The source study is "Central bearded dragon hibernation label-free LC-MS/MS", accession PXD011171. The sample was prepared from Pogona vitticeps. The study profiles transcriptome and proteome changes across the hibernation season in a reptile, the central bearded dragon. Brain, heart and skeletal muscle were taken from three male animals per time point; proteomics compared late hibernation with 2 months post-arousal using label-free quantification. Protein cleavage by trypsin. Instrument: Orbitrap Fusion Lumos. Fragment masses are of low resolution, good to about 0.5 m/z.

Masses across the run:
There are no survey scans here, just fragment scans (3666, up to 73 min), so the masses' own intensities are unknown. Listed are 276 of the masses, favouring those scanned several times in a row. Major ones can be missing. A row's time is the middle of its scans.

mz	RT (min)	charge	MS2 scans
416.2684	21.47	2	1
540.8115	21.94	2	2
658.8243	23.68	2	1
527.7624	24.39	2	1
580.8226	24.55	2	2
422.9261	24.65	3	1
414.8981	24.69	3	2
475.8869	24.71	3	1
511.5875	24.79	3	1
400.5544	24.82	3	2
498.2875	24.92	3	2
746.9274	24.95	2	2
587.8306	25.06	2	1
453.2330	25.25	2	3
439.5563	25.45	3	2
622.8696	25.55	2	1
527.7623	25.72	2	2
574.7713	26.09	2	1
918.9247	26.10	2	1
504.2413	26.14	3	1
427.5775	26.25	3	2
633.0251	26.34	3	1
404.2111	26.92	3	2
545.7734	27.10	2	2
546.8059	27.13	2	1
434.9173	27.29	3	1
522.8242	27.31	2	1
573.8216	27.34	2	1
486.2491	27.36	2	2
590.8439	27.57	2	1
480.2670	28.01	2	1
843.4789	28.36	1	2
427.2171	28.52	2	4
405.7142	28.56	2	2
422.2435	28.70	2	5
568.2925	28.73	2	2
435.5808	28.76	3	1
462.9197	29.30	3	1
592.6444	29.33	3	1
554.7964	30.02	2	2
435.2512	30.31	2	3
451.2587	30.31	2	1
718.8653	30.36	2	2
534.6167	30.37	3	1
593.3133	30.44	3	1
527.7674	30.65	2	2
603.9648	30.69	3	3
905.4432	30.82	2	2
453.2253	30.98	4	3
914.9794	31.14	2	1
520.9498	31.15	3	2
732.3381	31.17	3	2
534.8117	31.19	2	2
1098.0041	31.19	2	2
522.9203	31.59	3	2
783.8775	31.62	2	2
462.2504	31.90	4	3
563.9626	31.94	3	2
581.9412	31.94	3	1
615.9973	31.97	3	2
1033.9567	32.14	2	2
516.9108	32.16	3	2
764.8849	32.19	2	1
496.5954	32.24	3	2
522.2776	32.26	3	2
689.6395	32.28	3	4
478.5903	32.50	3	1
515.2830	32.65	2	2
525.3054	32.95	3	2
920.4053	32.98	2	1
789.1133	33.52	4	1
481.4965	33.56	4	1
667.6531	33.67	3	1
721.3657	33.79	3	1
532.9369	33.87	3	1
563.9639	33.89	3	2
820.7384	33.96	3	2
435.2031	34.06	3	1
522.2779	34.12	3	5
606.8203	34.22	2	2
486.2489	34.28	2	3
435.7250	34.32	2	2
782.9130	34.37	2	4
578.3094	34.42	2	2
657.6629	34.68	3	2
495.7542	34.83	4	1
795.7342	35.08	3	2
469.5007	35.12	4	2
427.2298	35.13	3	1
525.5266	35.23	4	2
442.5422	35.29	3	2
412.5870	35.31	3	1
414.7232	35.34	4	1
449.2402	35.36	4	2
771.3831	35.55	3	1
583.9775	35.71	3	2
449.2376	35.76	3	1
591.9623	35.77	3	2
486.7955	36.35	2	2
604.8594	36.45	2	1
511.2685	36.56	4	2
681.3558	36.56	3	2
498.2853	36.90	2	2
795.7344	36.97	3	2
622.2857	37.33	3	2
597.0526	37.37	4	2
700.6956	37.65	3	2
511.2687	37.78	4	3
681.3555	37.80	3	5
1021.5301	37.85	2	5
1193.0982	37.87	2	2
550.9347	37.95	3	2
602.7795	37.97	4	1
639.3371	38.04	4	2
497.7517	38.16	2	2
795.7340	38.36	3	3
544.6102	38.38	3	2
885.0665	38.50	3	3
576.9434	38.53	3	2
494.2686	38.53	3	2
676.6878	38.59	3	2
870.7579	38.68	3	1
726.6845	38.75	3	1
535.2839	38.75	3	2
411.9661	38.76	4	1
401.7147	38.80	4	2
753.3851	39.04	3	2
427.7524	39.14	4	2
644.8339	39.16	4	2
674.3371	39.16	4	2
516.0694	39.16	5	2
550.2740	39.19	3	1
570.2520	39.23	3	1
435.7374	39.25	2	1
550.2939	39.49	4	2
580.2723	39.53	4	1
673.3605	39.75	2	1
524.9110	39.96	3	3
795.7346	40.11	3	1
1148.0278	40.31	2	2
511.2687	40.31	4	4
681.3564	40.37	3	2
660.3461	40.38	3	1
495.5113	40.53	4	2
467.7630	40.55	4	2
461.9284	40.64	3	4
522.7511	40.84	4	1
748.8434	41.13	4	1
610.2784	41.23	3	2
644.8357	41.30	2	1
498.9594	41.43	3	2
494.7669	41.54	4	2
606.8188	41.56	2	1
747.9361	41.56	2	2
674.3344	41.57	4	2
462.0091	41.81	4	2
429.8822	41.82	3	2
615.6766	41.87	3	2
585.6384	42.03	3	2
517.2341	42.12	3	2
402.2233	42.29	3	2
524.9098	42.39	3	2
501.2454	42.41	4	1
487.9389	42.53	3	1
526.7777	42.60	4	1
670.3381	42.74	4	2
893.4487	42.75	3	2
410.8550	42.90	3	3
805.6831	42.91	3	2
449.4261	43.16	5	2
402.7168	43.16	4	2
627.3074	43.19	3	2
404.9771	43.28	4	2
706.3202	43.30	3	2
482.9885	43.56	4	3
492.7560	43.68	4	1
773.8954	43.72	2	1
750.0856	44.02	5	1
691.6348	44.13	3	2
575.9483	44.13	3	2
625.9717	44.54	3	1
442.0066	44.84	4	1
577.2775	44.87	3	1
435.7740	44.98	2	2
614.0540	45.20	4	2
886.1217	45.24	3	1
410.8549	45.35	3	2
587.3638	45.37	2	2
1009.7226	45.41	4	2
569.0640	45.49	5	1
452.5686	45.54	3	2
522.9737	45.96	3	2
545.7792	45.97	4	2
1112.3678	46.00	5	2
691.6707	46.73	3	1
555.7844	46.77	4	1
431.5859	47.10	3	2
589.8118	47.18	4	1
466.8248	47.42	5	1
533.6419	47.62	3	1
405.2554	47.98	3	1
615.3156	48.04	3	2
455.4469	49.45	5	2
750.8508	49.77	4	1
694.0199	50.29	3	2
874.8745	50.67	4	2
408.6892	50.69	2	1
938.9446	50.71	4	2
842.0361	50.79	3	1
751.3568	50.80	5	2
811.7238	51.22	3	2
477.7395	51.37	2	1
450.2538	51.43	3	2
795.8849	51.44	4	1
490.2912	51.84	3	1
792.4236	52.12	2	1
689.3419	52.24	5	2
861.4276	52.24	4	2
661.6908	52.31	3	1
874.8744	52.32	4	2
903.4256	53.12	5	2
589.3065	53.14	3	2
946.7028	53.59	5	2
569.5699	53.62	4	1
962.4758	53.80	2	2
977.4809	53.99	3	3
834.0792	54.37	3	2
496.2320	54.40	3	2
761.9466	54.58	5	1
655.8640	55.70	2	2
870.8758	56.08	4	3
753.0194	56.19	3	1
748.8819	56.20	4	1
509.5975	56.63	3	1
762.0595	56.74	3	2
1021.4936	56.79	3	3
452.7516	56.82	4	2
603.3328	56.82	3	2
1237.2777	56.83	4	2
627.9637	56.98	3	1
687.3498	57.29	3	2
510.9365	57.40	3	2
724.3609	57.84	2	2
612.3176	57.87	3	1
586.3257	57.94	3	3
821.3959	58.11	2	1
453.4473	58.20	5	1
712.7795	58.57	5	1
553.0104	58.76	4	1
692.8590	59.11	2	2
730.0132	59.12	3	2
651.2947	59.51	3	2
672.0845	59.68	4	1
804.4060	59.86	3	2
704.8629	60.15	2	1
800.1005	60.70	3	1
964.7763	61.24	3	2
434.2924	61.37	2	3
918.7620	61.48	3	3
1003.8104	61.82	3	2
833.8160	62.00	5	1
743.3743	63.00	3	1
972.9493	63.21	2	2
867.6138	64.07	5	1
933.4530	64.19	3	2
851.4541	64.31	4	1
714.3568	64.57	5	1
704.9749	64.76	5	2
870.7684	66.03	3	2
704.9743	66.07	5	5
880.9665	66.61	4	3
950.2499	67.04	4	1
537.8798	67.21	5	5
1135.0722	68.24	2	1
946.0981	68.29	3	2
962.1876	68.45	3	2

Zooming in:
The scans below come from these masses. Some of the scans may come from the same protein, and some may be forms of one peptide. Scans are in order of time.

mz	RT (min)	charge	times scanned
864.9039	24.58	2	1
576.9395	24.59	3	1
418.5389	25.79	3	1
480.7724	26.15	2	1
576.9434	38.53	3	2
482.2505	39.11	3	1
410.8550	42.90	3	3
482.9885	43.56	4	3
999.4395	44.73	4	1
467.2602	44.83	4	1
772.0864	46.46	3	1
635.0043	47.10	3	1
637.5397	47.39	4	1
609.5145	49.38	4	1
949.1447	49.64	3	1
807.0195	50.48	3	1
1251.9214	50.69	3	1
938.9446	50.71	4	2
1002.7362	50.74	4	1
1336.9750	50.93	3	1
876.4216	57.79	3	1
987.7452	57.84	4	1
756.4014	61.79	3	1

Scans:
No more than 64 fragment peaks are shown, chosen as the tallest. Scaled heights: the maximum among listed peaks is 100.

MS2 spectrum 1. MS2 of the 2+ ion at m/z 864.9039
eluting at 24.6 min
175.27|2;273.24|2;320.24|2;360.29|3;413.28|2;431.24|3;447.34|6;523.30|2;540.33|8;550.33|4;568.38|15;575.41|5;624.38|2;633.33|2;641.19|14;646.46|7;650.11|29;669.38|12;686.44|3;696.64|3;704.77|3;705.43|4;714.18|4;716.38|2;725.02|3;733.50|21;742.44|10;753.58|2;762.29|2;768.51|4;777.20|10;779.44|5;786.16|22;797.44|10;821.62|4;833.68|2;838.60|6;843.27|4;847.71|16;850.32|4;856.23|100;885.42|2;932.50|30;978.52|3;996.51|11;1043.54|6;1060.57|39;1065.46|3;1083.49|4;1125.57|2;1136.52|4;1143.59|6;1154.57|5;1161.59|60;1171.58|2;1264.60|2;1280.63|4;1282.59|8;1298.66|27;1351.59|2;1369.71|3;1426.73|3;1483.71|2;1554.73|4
Likeliest peptide: SASGQHTQAQSAQSGQR - 0.99
From: Synapsin-1 (SYN1, A0A6J0TY68)
Identified fragments: 856.23 precursor-H2O++, 1161.59 y11, 1060.57 y10, 932.50 y9, 650.11 y12++, 1298.66 y12, 786.16 y15++, 733.50 y7, 568.38 b6, 669.38 b7, 996.51 b10, 777.20 y15-H2O++, 797.44 b8, 742.44 y14++, 540.33 a6, 1282.59 b13, 646.46 y6, 447.34 y4, 1043.54 y10-NH3, 1143.59 y11-H2O, 575.41 y5, 779.44 b8-H2O, 1154.57 b12, 850.32 b9-H2O, 821.62 y16++, 1083.49 b11, 1554.73 b16, 1280.63 y12-H2O, 1136.52 b12-H2O, 550.33 b6-H2O, 1369.71 b14, 431.24 b5, 978.52 b10-H2O, 1065.46 b11-H2O, 360.29 y3, 175.27 y1, 1264.60 b13-H2O, 716.38 y7-NH3, 413.28 b5-H2O, 1351.59 b14-H2O

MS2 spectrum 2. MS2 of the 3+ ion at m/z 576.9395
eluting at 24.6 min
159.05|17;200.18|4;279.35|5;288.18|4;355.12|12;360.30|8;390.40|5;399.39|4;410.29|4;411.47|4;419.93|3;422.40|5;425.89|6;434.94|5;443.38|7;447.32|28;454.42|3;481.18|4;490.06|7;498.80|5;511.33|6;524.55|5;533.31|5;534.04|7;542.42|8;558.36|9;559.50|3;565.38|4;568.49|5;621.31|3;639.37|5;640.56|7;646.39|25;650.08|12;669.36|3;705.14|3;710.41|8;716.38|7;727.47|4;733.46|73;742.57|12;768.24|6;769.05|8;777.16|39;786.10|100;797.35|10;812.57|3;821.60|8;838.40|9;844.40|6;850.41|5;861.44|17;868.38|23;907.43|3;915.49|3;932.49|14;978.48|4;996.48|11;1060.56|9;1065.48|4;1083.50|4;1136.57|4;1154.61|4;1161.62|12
The same neutral mass as scan 1, in a different charge state and at about the same time. Shared peaks include scan 1's y7, y9, y10, y11, y12++, y14++, y15++ and y16++.
Likeliest peptide: SASGQHTQAQSAQSGQR - 0.99
From: Synapsin-1 (SYN1, A0A6J0TY68)
Identified fragments: 786.10 y15++, 733.46 y7, 447.32 y4, 646.39 y6, 868.38 b9, 861.44 y8, 159.05 b2, 932.49 y9, 650.08 y12++, 1161.62 y11, 742.57 y14++, 996.48 b10, 797.35 b8, 558.36 y5-NH3, 1060.56 y10, 821.60 y16++, 360.30 y3, 716.38 y7-NH3, 844.40 y8-NH3, 498.80 b10++, 533.31 b11-H2O++, 850.41 b9-H2O, 434.94 b9++, 399.39 b8++, 1065.48 b11-H2O, 1154.61 b12, 1083.50 b11, 1136.57 b12-H2O, 288.18 y5++, 978.48 b10-H2O, 559.50 y5-NH3 iso1, 669.36 b7, 915.49 y9-NH3

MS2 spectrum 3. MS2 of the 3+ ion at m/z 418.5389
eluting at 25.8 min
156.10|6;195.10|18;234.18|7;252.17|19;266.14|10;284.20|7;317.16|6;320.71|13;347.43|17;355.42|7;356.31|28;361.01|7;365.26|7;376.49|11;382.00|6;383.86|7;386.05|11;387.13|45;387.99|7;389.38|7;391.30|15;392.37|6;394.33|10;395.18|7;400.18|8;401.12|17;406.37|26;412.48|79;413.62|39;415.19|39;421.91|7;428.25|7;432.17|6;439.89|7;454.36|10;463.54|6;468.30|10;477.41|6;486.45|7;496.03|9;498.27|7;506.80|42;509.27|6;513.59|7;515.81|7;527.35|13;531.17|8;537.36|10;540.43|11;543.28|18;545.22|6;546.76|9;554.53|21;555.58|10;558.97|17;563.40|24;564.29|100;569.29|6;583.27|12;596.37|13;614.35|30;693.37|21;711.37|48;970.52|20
Likeliest peptide: HGGYKPSDQHK - 0.99
From: creatine kinase (CKB, A0A6J0V223)
Identified fragments: 711.37 y6, 415.19 b4, 614.35 y5, 356.31 y6++, 554.53 b10++, 693.37 y6-H2O, 970.52 b9, 252.17 b3, 543.28 b5, 195.10 b2, 347.43 y6-H2O++, 558.97 y10++, 596.37 y5-H2O, 320.71 b6++, 527.35 y4, 266.14 y2-H2O, 394.33 y3-H2O, 284.20 y2, 234.18 b3-H2O, 421.91 b8++, 509.27 y4-H2O

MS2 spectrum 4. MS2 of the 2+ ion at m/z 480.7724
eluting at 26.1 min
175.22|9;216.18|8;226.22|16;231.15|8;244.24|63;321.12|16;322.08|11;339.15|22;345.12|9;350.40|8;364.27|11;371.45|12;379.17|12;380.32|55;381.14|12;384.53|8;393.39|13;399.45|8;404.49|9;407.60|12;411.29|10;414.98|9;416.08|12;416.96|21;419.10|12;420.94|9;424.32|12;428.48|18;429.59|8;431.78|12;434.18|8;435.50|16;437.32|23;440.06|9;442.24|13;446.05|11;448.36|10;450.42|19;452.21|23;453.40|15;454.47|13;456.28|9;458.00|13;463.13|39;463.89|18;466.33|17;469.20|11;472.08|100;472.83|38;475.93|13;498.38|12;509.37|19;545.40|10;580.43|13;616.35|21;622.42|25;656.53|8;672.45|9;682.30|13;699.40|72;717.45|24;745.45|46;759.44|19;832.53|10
Likeliest peptide: SNHLKHPK - 0.99
From: Soluble lamin-associated protein of 75 kDa isoform X1 (FAM169A, A0A6J0UNI9)
Identified fragments: 472.08 precursor-H2O++, 699.40 b6-H2O, 244.24 y2, 380.32 y6++, 622.42 y5, 717.45 b6, 437.32 y7++, 452.21 b4, 339.15 b3, 759.44 y6, 509.37 y4, 321.12 b3-H2O, 580.43 b5, 434.18 b4-H2O

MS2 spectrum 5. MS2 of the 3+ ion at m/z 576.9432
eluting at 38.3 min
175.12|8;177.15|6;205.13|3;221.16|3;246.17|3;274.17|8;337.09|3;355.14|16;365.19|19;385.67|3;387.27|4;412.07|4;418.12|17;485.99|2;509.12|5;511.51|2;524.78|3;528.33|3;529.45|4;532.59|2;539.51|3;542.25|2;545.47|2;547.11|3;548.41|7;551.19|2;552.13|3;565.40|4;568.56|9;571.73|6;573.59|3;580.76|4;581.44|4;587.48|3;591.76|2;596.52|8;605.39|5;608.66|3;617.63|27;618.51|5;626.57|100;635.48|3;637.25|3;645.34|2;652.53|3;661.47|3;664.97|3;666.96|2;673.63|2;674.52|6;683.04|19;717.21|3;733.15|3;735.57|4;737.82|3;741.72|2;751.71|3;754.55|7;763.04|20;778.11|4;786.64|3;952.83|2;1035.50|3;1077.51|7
Likeliest peptide: GFC[Carbamidomethyl]LPPHC[Carbamidomethyl]SRGERR - 0.98
From: creatine kinase (CKB, A0A6J0V223)
Identified fragments: 626.57 y10++, 617.63 y10-H2O++ or y10-NH3++, 763.04 y12++, 683.04 y11++, 365.19 b3, 418.12 y10+++ or b11-H2O+++, 175.12 y1, 177.15 a2, 205.13 b2

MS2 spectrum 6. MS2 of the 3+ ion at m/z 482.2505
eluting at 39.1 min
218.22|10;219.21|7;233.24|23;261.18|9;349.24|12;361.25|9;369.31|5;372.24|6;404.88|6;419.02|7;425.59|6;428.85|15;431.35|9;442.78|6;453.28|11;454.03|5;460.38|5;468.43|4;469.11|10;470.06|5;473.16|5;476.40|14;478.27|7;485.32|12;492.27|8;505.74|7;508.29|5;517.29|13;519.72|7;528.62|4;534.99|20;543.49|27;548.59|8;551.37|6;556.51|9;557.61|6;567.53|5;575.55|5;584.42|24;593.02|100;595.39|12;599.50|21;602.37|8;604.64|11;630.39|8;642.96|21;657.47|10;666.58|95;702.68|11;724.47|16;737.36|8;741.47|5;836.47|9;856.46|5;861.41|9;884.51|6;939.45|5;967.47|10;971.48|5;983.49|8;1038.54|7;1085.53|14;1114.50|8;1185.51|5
Likeliest peptide: IFVNDDRHVMAK - 0.99
From: Interleukin enhancer-binding factor 3 isoform X1 (ILF3, A0A6J0TJN8)
Identified fragments: 593.02 y10++, 666.58 y11++, 543.49 y9++, 233.24 a2, 724.47 y6-NH3, 428.85 y7++, 1085.53 y9, 476.40 precursor-H2O+++, 349.24 y3, 218.22 y2, 657.47 y11-H2O++, 261.18 b2, 741.47 y6, 856.46 y7, 971.48 y8

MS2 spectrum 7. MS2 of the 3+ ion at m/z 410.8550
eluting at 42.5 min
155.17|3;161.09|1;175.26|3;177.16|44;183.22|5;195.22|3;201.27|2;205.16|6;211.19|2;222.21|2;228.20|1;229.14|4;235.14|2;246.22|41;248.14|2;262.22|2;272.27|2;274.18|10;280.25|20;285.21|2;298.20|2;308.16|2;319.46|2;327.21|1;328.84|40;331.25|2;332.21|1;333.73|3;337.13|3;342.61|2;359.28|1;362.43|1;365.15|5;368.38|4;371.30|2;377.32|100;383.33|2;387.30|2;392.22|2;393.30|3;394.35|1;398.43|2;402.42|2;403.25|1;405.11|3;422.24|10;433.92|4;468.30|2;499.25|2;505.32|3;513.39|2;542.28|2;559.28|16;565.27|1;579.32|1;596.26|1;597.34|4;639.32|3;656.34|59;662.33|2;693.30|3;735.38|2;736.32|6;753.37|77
Relative to scan 5, the neutral mass is about 498.26 Da lighter. Shared peaks include that scan's b2, b3 and y1. Moved by the same mass, divided by the ion's charge: scan 5's y10++ to 377.32 (y6++ here), y11++ to 433.92 (y7++ here).
Likeliest peptide: GFC[Carbamidomethyl]LPPHC[Carbamidomethyl]SR - 0.99
From: creatine kinase (CKB, A0A6J0V223)
Identified fragments: 377.32 y6++, 753.37 y6, 656.34 y5, 177.16 a2, 328.84 y5++, 280.25 y4++, 559.28 y4, 422.24 y3, 736.32 y6-NH3, 205.16 b2, 365.15 b3, 433.92 y7++, 639.32 y5-NH3, 175.26 y1, 735.38 y6-H2O, 262.22 y2

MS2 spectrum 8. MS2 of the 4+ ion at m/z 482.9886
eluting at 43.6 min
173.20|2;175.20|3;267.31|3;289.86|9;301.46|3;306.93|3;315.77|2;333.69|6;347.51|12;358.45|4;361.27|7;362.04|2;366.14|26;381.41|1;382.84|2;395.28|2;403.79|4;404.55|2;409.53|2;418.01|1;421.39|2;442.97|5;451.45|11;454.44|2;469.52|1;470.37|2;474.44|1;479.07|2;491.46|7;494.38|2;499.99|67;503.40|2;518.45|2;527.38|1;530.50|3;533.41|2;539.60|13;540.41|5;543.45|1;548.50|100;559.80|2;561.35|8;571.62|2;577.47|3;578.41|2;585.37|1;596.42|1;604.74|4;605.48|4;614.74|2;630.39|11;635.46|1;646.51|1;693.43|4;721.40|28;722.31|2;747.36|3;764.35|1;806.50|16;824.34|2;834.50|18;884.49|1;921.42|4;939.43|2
Likeliest peptide: SIRGFC[Carbamidomethyl]LPPHC[Carbamidomethyl]SRGER - 0.99
From: creatine kinase (CKB, A0A6J0V223)
Identified fragments: 548.50 y9++, 499.99 y8++, 721.40 b6, 366.14 y9+++, 834.50 b7, 806.50 a7, 539.60 y9-H2O++, 451.45 y7++, 561.35 b5, 361.27 y3, 693.43 a6, 921.42 y15++, 175.20 y1, 747.36 y6-NH3, 533.41 a5, 722.31 b6 iso1

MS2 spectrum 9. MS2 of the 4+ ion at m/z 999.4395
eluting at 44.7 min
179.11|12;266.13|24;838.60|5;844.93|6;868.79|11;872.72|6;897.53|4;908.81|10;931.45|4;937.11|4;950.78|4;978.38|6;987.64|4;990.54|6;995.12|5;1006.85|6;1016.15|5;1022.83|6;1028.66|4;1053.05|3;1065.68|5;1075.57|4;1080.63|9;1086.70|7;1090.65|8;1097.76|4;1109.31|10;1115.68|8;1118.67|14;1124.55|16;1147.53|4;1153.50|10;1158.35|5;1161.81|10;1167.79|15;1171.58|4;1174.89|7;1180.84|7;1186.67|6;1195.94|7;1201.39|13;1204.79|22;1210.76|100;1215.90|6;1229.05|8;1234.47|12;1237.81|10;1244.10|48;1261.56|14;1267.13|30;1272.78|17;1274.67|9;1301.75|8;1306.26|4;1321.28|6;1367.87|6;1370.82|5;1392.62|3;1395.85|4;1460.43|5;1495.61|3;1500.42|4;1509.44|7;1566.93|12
Likeliest peptide: TASLTSAGSVDGSRPRAC[Carbamidomethyl]THSESSEAMGQVNHTMEVSC[Carbamidomethyl] - 0.90
From: Protein NDRG4 isoform X1 (NDRG4, A0ABM5EU35)
Identified fragments: 1210.76 b35+++, 1244.10 b36+++, 266.13 y2, 1204.79 y10, 1272.78 b14-H2O, 1124.55 b33+++, 1261.56 y11, 179.11 y1, 1566.93 b31++, 868.79 b26+++, 1090.65 b32+++, 1367.87 b27++, 1186.67 y10-H2O, 990.54 b11, 1460.43 b29++, 995.12 precursor-H2O++++, 1370.82 b15-NH3, 1392.62 y12

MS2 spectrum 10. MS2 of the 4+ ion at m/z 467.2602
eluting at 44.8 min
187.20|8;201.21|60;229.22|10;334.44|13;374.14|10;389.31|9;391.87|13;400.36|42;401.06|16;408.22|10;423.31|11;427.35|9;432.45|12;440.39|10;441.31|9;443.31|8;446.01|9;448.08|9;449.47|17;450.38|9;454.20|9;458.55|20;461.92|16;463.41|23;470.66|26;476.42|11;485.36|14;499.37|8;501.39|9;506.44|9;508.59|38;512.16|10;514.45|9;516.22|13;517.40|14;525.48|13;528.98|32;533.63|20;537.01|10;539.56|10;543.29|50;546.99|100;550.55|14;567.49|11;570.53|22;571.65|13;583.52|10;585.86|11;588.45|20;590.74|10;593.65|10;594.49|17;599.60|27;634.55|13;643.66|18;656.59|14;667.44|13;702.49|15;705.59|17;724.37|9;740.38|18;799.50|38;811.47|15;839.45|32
Likeliest peptide: DLDINRPGSVPNAKTLR - 0.99
From: Protein NDRG4 isoform X1 (NDRG4, A0ABM5EU35)
Identified fragments: 546.99 y15+++, 201.21 a2, 400.36 y7++, 799.50 y7, 508.59 y14+++, 588.45 y5, 705.59 y13++, 702.49 y6, 517.40 y4, 229.22 b2, 389.31 y3

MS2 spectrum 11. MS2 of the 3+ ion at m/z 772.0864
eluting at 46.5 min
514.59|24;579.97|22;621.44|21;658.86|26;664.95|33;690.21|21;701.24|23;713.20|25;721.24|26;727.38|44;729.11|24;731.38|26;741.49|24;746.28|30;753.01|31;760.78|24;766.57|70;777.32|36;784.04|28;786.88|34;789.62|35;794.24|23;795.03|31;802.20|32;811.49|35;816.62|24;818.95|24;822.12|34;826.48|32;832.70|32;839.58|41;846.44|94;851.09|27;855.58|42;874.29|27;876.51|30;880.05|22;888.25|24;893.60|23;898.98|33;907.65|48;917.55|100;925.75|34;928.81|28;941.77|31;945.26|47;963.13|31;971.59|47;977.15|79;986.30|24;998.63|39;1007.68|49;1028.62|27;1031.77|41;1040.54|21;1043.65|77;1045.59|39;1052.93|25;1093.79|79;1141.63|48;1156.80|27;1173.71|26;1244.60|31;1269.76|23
Likeliest peptide: KTAAELLQSQAQQAGGSQTLKR - 0.99
From: Septin (SEPTIN6, A0ABM5EW90)
Identified fragments: 917.55 y9, 846.44 y8, 1093.79 y21++, 1007.68 y19++, 1141.63 b11, 907.65 y17++, 727.38 b7, 855.58 b8, 1045.59 y10, 789.62 y7, 1244.60 y12, 1028.62 y10-NH3, 851.09 y16++, 1173.71 y11, 1269.76 b12, 794.24 y15++

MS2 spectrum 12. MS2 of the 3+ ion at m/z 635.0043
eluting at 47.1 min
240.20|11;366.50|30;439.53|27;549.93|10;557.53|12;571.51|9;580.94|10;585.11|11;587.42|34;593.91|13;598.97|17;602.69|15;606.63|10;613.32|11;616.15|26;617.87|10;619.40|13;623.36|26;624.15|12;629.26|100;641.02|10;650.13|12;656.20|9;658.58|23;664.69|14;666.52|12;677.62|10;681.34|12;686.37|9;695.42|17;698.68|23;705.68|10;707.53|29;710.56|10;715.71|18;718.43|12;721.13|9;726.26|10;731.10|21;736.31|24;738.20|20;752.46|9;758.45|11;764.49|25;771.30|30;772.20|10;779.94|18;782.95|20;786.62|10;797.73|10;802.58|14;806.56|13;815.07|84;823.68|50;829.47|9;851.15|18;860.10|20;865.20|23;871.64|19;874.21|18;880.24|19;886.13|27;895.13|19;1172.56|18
Likeliest peptide: GSLSQDEVRAESIRSLR - 0.99
From: Synapsin-1 (SYN1, A0A6J0TY68)
Identified fragments: 823.68 y14++, 587.42 y15+++, 366.50 y6++, 731.10 y6, 860.10 y7, 715.71 y12++, 779.94 y13++, 593.91 y10++

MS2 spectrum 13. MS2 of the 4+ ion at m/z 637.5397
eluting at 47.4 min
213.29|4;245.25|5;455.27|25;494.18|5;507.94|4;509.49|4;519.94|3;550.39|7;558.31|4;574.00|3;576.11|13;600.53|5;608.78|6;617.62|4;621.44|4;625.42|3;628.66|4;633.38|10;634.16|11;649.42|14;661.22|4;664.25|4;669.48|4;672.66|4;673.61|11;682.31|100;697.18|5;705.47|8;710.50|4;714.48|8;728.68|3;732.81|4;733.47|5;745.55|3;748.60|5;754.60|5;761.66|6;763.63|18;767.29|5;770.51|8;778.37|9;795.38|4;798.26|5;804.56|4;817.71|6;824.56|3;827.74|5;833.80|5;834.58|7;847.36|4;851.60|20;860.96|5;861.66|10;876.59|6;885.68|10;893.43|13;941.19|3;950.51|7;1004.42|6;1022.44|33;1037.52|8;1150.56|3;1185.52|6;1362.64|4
Likeliest peptide: KNFC[Carbamidomethyl]VEDEYPDLSVHNNHMAK - 0.99
From: creatine kinase (CKB, A0A6J0V223)
Identified fragments: 682.31 y12++, 1022.44 b8, 455.27 y12+++, 851.60 y7, 763.63 y13++, 649.42 b5, 893.43 b7, 576.11 y10++, 673.61 y12-NH3++, 885.68 y15++, 778.37 b6, 1037.52 y9, 550.39 b4, 950.51 y8, 1185.52 b9, 1004.42 b8-H2O, 1362.64 y12, 1150.56 y10

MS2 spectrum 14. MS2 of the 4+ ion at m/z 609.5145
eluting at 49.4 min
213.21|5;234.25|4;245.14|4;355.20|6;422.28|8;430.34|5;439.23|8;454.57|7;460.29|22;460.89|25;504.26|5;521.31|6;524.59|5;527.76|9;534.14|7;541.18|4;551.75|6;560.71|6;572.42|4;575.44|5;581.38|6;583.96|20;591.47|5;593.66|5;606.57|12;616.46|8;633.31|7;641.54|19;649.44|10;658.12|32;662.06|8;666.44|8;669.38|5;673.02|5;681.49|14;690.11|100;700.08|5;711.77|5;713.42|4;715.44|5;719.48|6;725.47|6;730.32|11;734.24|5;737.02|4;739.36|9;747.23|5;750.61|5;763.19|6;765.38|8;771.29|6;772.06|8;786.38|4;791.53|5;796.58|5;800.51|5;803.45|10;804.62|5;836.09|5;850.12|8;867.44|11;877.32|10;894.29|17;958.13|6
Likeliest peptide: NFC[Carbamidomethyl]VEDEYPDLSVHNNHM[Oxidation]AK - 0.99
From: creatine kinase (CKB, A0A6J0V223)
Identified fragments: 690.11 y12++, 460.29 y12+++, 583.96 y10++, 641.54 y11++, 894.29 b7, 730.32 y6, 867.44 y7, 877.32 b7-NH3, 765.38 b6, 422.28 b3, 616.46 y5, 521.31 b4, 958.13 y16++, 836.09 y14++, 504.26 b4-NH3, 234.25 a2, 245.14 b2-NH3

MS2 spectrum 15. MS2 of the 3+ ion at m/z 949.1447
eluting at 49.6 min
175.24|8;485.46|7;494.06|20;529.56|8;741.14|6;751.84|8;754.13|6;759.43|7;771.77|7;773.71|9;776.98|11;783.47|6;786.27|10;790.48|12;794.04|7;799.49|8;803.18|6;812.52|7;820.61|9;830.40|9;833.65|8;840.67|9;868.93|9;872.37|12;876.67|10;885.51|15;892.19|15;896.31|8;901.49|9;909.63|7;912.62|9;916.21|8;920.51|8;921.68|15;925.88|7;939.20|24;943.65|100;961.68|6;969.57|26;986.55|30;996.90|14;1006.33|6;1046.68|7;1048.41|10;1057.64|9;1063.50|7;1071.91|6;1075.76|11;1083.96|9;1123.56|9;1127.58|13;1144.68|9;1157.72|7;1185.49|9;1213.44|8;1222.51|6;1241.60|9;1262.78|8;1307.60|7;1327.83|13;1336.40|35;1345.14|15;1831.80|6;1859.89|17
Likeliest peptide: not identified

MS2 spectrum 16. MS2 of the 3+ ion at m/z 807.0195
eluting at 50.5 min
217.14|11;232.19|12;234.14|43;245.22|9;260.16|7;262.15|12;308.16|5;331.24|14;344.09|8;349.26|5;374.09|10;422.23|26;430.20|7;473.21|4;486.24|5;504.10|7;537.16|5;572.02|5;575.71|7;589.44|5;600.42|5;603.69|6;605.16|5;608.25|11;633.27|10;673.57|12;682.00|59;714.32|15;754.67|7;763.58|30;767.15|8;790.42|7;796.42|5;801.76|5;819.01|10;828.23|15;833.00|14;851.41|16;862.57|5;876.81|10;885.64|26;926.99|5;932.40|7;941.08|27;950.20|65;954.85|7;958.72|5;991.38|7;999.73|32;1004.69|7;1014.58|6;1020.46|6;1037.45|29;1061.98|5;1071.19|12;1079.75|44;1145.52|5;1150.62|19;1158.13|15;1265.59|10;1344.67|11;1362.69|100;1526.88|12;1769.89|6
Compared with scan 14, the neutral mass is about 15.99 Da lighter. Shared peaks include that scan's b3. Shifted by that mass, divided by the ion's charge: that scan's y5 to 600.42, y6 to 714.32, y7 to 851.41, y10++ to 575.71, y12++ to 682.00.
Likeliest peptide: NFC[Carbamidomethyl]VEDEYPDLSVHNNHMAK - 0.99
From: creatine kinase (CKB, A0A6J0V223)
Identified fragments: 1362.69 y12, 950.20 y16++, 682.00 y12++, 1079.75 y18++, 234.14 a2, 999.73 y17++, 763.58 y13++, 1037.45 y9, 941.08 y16-H2O++, 885.64 y15++, 422.23 b3, 1150.62 y10, 851.41 y7, 828.23 y14++, 714.32 y6, 331.24 y3-H2O, 262.15 b2, 1344.67 y12-H2O, 633.27 b5-NH3 or y11++, 1265.59 y11, 819.01 y14-H2O++, 876.81 y15-NH3++ or y15-H2O++, 575.71 y10++, 932.40 y8-H2O, 1020.46 y9-NH3, 1769.89 y15, 349.26 y3, 600.42 y5, 486.24 y4

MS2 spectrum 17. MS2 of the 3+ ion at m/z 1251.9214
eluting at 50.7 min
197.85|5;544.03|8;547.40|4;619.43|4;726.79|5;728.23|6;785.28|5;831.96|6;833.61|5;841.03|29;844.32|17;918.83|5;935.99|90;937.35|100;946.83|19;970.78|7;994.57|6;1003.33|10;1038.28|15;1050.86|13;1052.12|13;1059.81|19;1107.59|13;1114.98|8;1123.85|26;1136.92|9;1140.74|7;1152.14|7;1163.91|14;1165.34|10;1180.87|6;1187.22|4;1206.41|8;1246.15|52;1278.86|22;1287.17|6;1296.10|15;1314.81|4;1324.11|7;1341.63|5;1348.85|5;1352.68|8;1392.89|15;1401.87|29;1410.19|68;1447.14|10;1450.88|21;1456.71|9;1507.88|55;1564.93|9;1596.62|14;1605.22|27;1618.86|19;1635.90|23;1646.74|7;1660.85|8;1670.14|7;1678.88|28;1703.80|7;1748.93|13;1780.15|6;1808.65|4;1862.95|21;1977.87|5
Likeliest peptide: HGGYKPSDQHKTDLNPDN[Deamidated]LQGGDDLDPNYVLSSR - 0.45; HGGYKPSDQHKTDLN[Deamidated]PDNLQGGDDLDPNYVLSSR - 0.35
Positional isomers that this scan does not fully resolve.
From: creatine kinase (CKB, A0A6J0V223), if the peptide is right
Identified fragments (top candidate): 937.35 b17-H2O++, 935.99 y8, 1410.19 b26++, 1507.88 y14, 1246.15 precursor-H2O+++, 1678.88 b15, 1635.90 y15, 1278.86 y11, 1450.88 y13, 1618.86 y15-NH3, 1392.89 y25++, 1296.10 b24++, 1163.91 y10, 1050.86 y9, 1107.59 b10, 1748.93 y16, 1165.34 b32+++, 1456.71 y26++, 1564.93 b14, 1352.68 b25++, 1660.85 b15-H2O, 970.78 b9, 1152.14 y21++, 1646.74 b30++, 1287.17 b24-H2O++, 994.57 b18-H2O++, 726.79 b13++

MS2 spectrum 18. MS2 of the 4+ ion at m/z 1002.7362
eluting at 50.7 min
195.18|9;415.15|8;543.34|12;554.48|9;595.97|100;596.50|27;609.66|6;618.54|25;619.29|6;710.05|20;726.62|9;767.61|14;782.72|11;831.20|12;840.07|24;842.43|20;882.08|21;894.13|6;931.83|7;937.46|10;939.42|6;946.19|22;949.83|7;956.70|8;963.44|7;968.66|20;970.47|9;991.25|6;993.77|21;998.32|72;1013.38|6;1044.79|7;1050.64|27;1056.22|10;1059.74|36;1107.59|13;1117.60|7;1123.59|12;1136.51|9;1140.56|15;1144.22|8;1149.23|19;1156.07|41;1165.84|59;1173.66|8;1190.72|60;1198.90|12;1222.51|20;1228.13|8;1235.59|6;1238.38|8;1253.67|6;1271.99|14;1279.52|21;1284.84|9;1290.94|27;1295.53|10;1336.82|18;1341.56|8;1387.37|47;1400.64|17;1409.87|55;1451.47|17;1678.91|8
Against scan 3, the neutral mass is about 2754.32 Da heavier. The peaks in common include scan 3's b2, b4, b5, b9 and b10++.
Likeliest peptide: HGGYKPSDQHKTDLNPDNLQGGDDLDPNYVLSSRVR - 0.99
From: creatine kinase (CKB, A0A6J0V223)
Identified fragments: 595.97 y10++, 998.32 precursor-H2O++++, 1190.72 y10, 1165.84 y21++, 1409.87 b26++, 1387.37 y25++, 1156.07 y31+++, 1059.74 y19++ or b19++, 618.54 b11++, 840.07 b15++, 946.19 b17++ or y17++, 1279.52 y23++, 882.08 y16++, 842.43 b8, 1222.51 y22++, 710.05 y12++, 1336.82 y24++ or b12, 1400.64 b26-H2O++ or y12-H2O, 1451.47 y26++, 767.61 y13++, 1107.59 b10, 543.34 b5, 1198.90 y32+++, 1123.59 b20++ or y30+++, 1295.53 b24++, 970.47 b9, 554.48 b10++, 726.62 b13++, 195.18 b2, 1238.38 b23++, 1173.66 y10-NH3, 1678.91 b15, 415.15 b4, 1235.59 b11

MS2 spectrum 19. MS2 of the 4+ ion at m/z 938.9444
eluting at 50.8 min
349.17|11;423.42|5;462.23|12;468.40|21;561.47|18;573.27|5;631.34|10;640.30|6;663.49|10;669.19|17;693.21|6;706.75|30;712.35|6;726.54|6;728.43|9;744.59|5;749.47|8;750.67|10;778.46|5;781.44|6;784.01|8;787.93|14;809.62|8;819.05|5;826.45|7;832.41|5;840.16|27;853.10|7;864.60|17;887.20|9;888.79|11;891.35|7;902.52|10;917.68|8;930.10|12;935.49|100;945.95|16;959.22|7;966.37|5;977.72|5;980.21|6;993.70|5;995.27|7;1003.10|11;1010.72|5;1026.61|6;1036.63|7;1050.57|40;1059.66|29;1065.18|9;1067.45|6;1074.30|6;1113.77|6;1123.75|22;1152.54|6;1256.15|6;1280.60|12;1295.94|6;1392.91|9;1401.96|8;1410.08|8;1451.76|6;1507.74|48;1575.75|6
Against scan 18, this peptide measures about 255.17 Da lighter. The peaks in common include that scan's b15++. Moved by the same mass, divided by the ion's charge: that scan's y10 to 935.49 (y8 here), y10++ to 468.40 (y8++ here).
Likeliest peptide: HGGYKPSDQHKTDLNPDNLQGGDDLDPNYVLSSR - 0.99
From: creatine kinase (CKB, A0A6J0V223)
Identified fragments: 935.49 y8, 1507.74 y14, 1050.57 y9, 706.75 b19+++, 1059.66 b19++, 840.16 b15++, 1123.75 b20++, 468.40 y8++, 561.47 y5, 669.19 b18+++ or b12++, 945.95 b17++, 462.23 y4, 1003.10 b18++, 888.79 b16++, 349.17 y3, 1451.76 b13, 1152.54 b21++, 640.30 b6

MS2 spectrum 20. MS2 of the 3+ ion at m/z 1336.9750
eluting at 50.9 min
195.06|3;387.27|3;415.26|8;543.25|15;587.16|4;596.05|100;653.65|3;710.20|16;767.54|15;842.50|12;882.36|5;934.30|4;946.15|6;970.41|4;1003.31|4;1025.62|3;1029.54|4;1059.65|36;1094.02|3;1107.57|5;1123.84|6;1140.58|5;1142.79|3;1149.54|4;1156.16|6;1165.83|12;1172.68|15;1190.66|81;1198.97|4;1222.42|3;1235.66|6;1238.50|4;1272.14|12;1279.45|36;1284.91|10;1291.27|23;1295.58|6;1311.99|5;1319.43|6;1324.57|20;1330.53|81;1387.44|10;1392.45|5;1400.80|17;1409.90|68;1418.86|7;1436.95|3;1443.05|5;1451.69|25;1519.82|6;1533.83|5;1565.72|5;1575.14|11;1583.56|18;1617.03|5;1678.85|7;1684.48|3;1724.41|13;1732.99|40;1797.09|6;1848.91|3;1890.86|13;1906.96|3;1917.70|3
Likeliest peptide: HGGYKPSDQHKTDLNPDNLQGGDDLDPNYVLSSRVR at M+1 - 0.85
From: creatine kinase (CKB, A0A6J0V223)
Identified fragments: 596.05 y10++, 1190.66 y10, 1330.53 precursor-H2O+++, 1409.90 b26++, 1732.99 y31++, 1279.45 y23++, 1059.65 y19++ or b19++, 1451.69 b13, 1291.27 y35+++, 1583.56 y28++, 1400.80 y12-H2O or b26-H2O++, 710.20 y12++ or b7-NH3, 543.25 b5, 767.54 y13++, 1172.68 y10-H2O, 1890.86 b17 or y17, 1724.41 y31-H2O++, 1272.14 y34+++, 842.50 b8, 1165.83 y21++, 1575.14 y28-H2O++ or y28-NH3++, 1387.44 y25++, 1284.91 y35-H2O+++, 415.26 b4, 1678.85 b15, 1418.86 y12, 1295.58 b24++, 1519.82 y27++, 1235.66 b11, 1107.57 b10, 1533.83 y13, 970.41 b9, 1917.70 b35++, 387.27 a4, 195.06 b2

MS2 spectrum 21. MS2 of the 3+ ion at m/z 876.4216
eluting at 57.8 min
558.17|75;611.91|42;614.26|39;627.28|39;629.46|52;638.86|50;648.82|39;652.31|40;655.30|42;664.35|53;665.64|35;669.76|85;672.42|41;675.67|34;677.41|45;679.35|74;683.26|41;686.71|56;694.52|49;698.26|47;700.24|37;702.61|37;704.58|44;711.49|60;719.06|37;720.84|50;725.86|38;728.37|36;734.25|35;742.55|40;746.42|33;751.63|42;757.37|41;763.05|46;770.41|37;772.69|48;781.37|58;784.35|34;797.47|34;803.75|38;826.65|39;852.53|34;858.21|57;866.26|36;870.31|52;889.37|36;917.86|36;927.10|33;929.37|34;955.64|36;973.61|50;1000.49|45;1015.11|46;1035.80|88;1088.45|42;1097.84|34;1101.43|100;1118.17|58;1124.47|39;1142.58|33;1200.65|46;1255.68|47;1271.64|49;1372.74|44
Likeliest peptide: HSAVYPTQEELTAVQNMVSHTER - 0.90
From: Interleukin enhancer-binding factor 3 isoform X1 (ILF3, A0A6J0TJN8)
Identified fragments: 1101.43 y9, 1035.80 y18++, 629.46 y5, 973.61 y8, 1271.64 y11, 1255.68 b11, 1200.65 y10, 1372.74 y12, 655.30 b6, 728.37 y6, 1142.58 b10

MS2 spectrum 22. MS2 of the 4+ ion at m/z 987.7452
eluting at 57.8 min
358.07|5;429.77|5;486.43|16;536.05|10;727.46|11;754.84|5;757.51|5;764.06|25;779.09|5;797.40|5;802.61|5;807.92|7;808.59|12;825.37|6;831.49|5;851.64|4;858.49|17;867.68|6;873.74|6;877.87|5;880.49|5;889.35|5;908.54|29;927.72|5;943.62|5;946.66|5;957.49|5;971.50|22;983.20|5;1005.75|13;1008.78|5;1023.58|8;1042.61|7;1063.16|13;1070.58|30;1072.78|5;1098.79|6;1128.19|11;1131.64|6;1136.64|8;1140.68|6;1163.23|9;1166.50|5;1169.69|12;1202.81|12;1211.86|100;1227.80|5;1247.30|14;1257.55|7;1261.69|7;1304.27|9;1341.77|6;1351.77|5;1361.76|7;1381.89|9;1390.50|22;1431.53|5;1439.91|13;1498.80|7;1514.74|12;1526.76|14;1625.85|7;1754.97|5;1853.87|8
Likeliest peptide: TLRC[Carbamidomethyl]PVMLVVGDNAPAEDGVVEC[Carbamidomethyl]NSKLDPTTTTFLK - 0.99
From: Protein NDRG4 isoform X1 (NDRG4, A0ABM5EU35)
Identified fragments: 1211.86 y22++, 1070.58 b9, 908.54 y8, 764.06 b14++, 1390.50 y26++, 971.50 b8, 858.49 b7, 486.43 b8++, 1247.30 y23++, 1526.76 b14, 1063.16 y19++, 1005.75 y18++, 1439.91 y27++, 1169.69 b10, 1202.81 y22-H2O++, 727.46 b6, 536.05 b9++, 1163.23 y21++, 1304.27 y24++, 1136.64 y10, 1023.58 y9, 1853.87 y16, 1361.76 y25++, 1042.61 a9, 1625.85 y14, 1498.80 a14, 1341.77 b12, 877.87 y15++, 429.77 b7++, 943.62 a8, 1754.97 y15, 1351.77 y12

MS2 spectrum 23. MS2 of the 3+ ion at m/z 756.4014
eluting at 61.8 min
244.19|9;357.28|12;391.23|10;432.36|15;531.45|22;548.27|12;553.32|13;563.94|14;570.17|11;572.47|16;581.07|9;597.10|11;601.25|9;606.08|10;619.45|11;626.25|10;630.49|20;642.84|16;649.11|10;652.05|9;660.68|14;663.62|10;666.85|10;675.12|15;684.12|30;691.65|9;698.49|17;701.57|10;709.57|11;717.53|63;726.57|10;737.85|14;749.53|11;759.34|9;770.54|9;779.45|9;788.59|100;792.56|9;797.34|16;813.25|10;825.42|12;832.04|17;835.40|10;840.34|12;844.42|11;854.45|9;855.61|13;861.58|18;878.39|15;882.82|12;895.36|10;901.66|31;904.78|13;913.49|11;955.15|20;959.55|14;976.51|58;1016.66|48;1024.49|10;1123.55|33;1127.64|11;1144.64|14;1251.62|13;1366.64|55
Likeliest peptide: VKVENQYDFQDIASVVALTK - 0.99
From: Synapsin-1 (SYN1, A0A6J0TY68)
Identified fragments: 788.59 y8, 717.53 y7, 976.51 b8, 1366.64 b11, 1016.66 y10, 1123.55 b9, 901.66 y9, 684.12 b11++, 531.45 y5, 630.49 y6, 861.58 b7, 698.49 b6, 432.36 y4, 1144.64 y11, 959.55 b8-NH3, 553.32 b5-NH3, 1251.62 b10, 626.25 b10++, 770.54 y8-H2O

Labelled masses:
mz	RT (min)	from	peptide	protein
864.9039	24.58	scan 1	SASGQHTQAQSAQSGQR	SYN1
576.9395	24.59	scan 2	SASGQHTQAQSAQSGQR	SYN1
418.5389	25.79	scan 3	HGGYKPSDQHK	CKB
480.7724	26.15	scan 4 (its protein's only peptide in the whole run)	SNHLKHPK	FAM169A (rests on one peptide)
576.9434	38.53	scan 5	GFC[Carbamidomethyl]LPPHC[Carbamidomethyl]SRGERR	CKB
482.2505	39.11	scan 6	IFVNDDRHVMAK	ILF3
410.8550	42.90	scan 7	GFC[Carbamidomethyl]LPPHC[Carbamidomethyl]SR	CKB
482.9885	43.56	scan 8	SIRGFC[Carbamidomethyl]LPPHC[Carbamidomethyl]SRGER	CKB
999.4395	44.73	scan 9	TASLTSAGSVDGSRPRAC[Carbamidomethyl]THSESSEAMGQVNHTMEVSC[Carbamidomethyl]	NDRG4
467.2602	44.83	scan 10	DLDINRPGSVPNAKTLR	NDRG4
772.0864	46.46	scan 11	KTAAELLQSQAQQAGGSQTLKR	SEPTIN6
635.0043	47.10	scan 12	GSLSQDEVRAESIRSLR	SYN1
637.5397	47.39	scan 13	KNFC[Carbamidomethyl]VEDEYPDLSVHNNHMAK	CKB
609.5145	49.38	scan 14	NFC[Carbamidomethyl]VEDEYPDLSVHNNHM[Oxidation]AK	CKB
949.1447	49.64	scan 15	unknown	-
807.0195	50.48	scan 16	NFC[Carbamidomethyl]VEDEYPDLSVHNNHMAK	CKB
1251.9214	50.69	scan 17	HGGYKPSDQHKTDLNPDN[Deamidated]LQGGDDLDPNYVLSSR (only a guess)	CKB, if the peptide is right
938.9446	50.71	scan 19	HGGYKPSDQHKTDLNPDNLQGGDDLDPNYVLSSR	CKB
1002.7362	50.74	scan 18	HGGYKPSDQHKTDLNPDNLQGGDDLDPNYVLSSRVR	CKB
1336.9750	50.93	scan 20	HGGYKPSDQHKTDLNPDNLQGGDDLDPNYVLSSRVR at M+1	CKB
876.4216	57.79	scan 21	HSAVYPTQEELTAVQNMVSHTER	ILF3
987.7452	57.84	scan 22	TLRC[Carbamidomethyl]PVMLVVGDNAPAEDGVVEC[Carbamidomethyl]NSKLDPTTTTFLK	NDRG4
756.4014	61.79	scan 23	VKVENQYDFQDIASVVALTK	SYN1

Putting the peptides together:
- Scans 1, 2, 12 and 23: 3 peptides of Synapsin-1 (SYN1, A0A6J0TY68). These scans cover residues 282-301, 431-447 and 705-721 of its 730 residues.
- Scans 3, 5, 7, 8, 13, 14, 16, 18, 19 and 20: 8 peptides of creatine kinase (CKB, A0A6J0V223). These scans cover residues 12-32, 97-132 and 136-152 of its 381 residues. Scan 17 may belong here too.
- Scans 6 and 21: 2 peptides of Interleukin enhancer-binding factor 3 isoform X1 (ILF3, A0A6J0TJN8). These scans cover residues 6-40 of its 896 residues.
- Scans 9, 10 and 22: 3 peptides of Protein NDRG4 isoform X1 (NDRG4, A0ABM5EU35). These scans cover residues 261-310 and 366-403 of its 403 residues.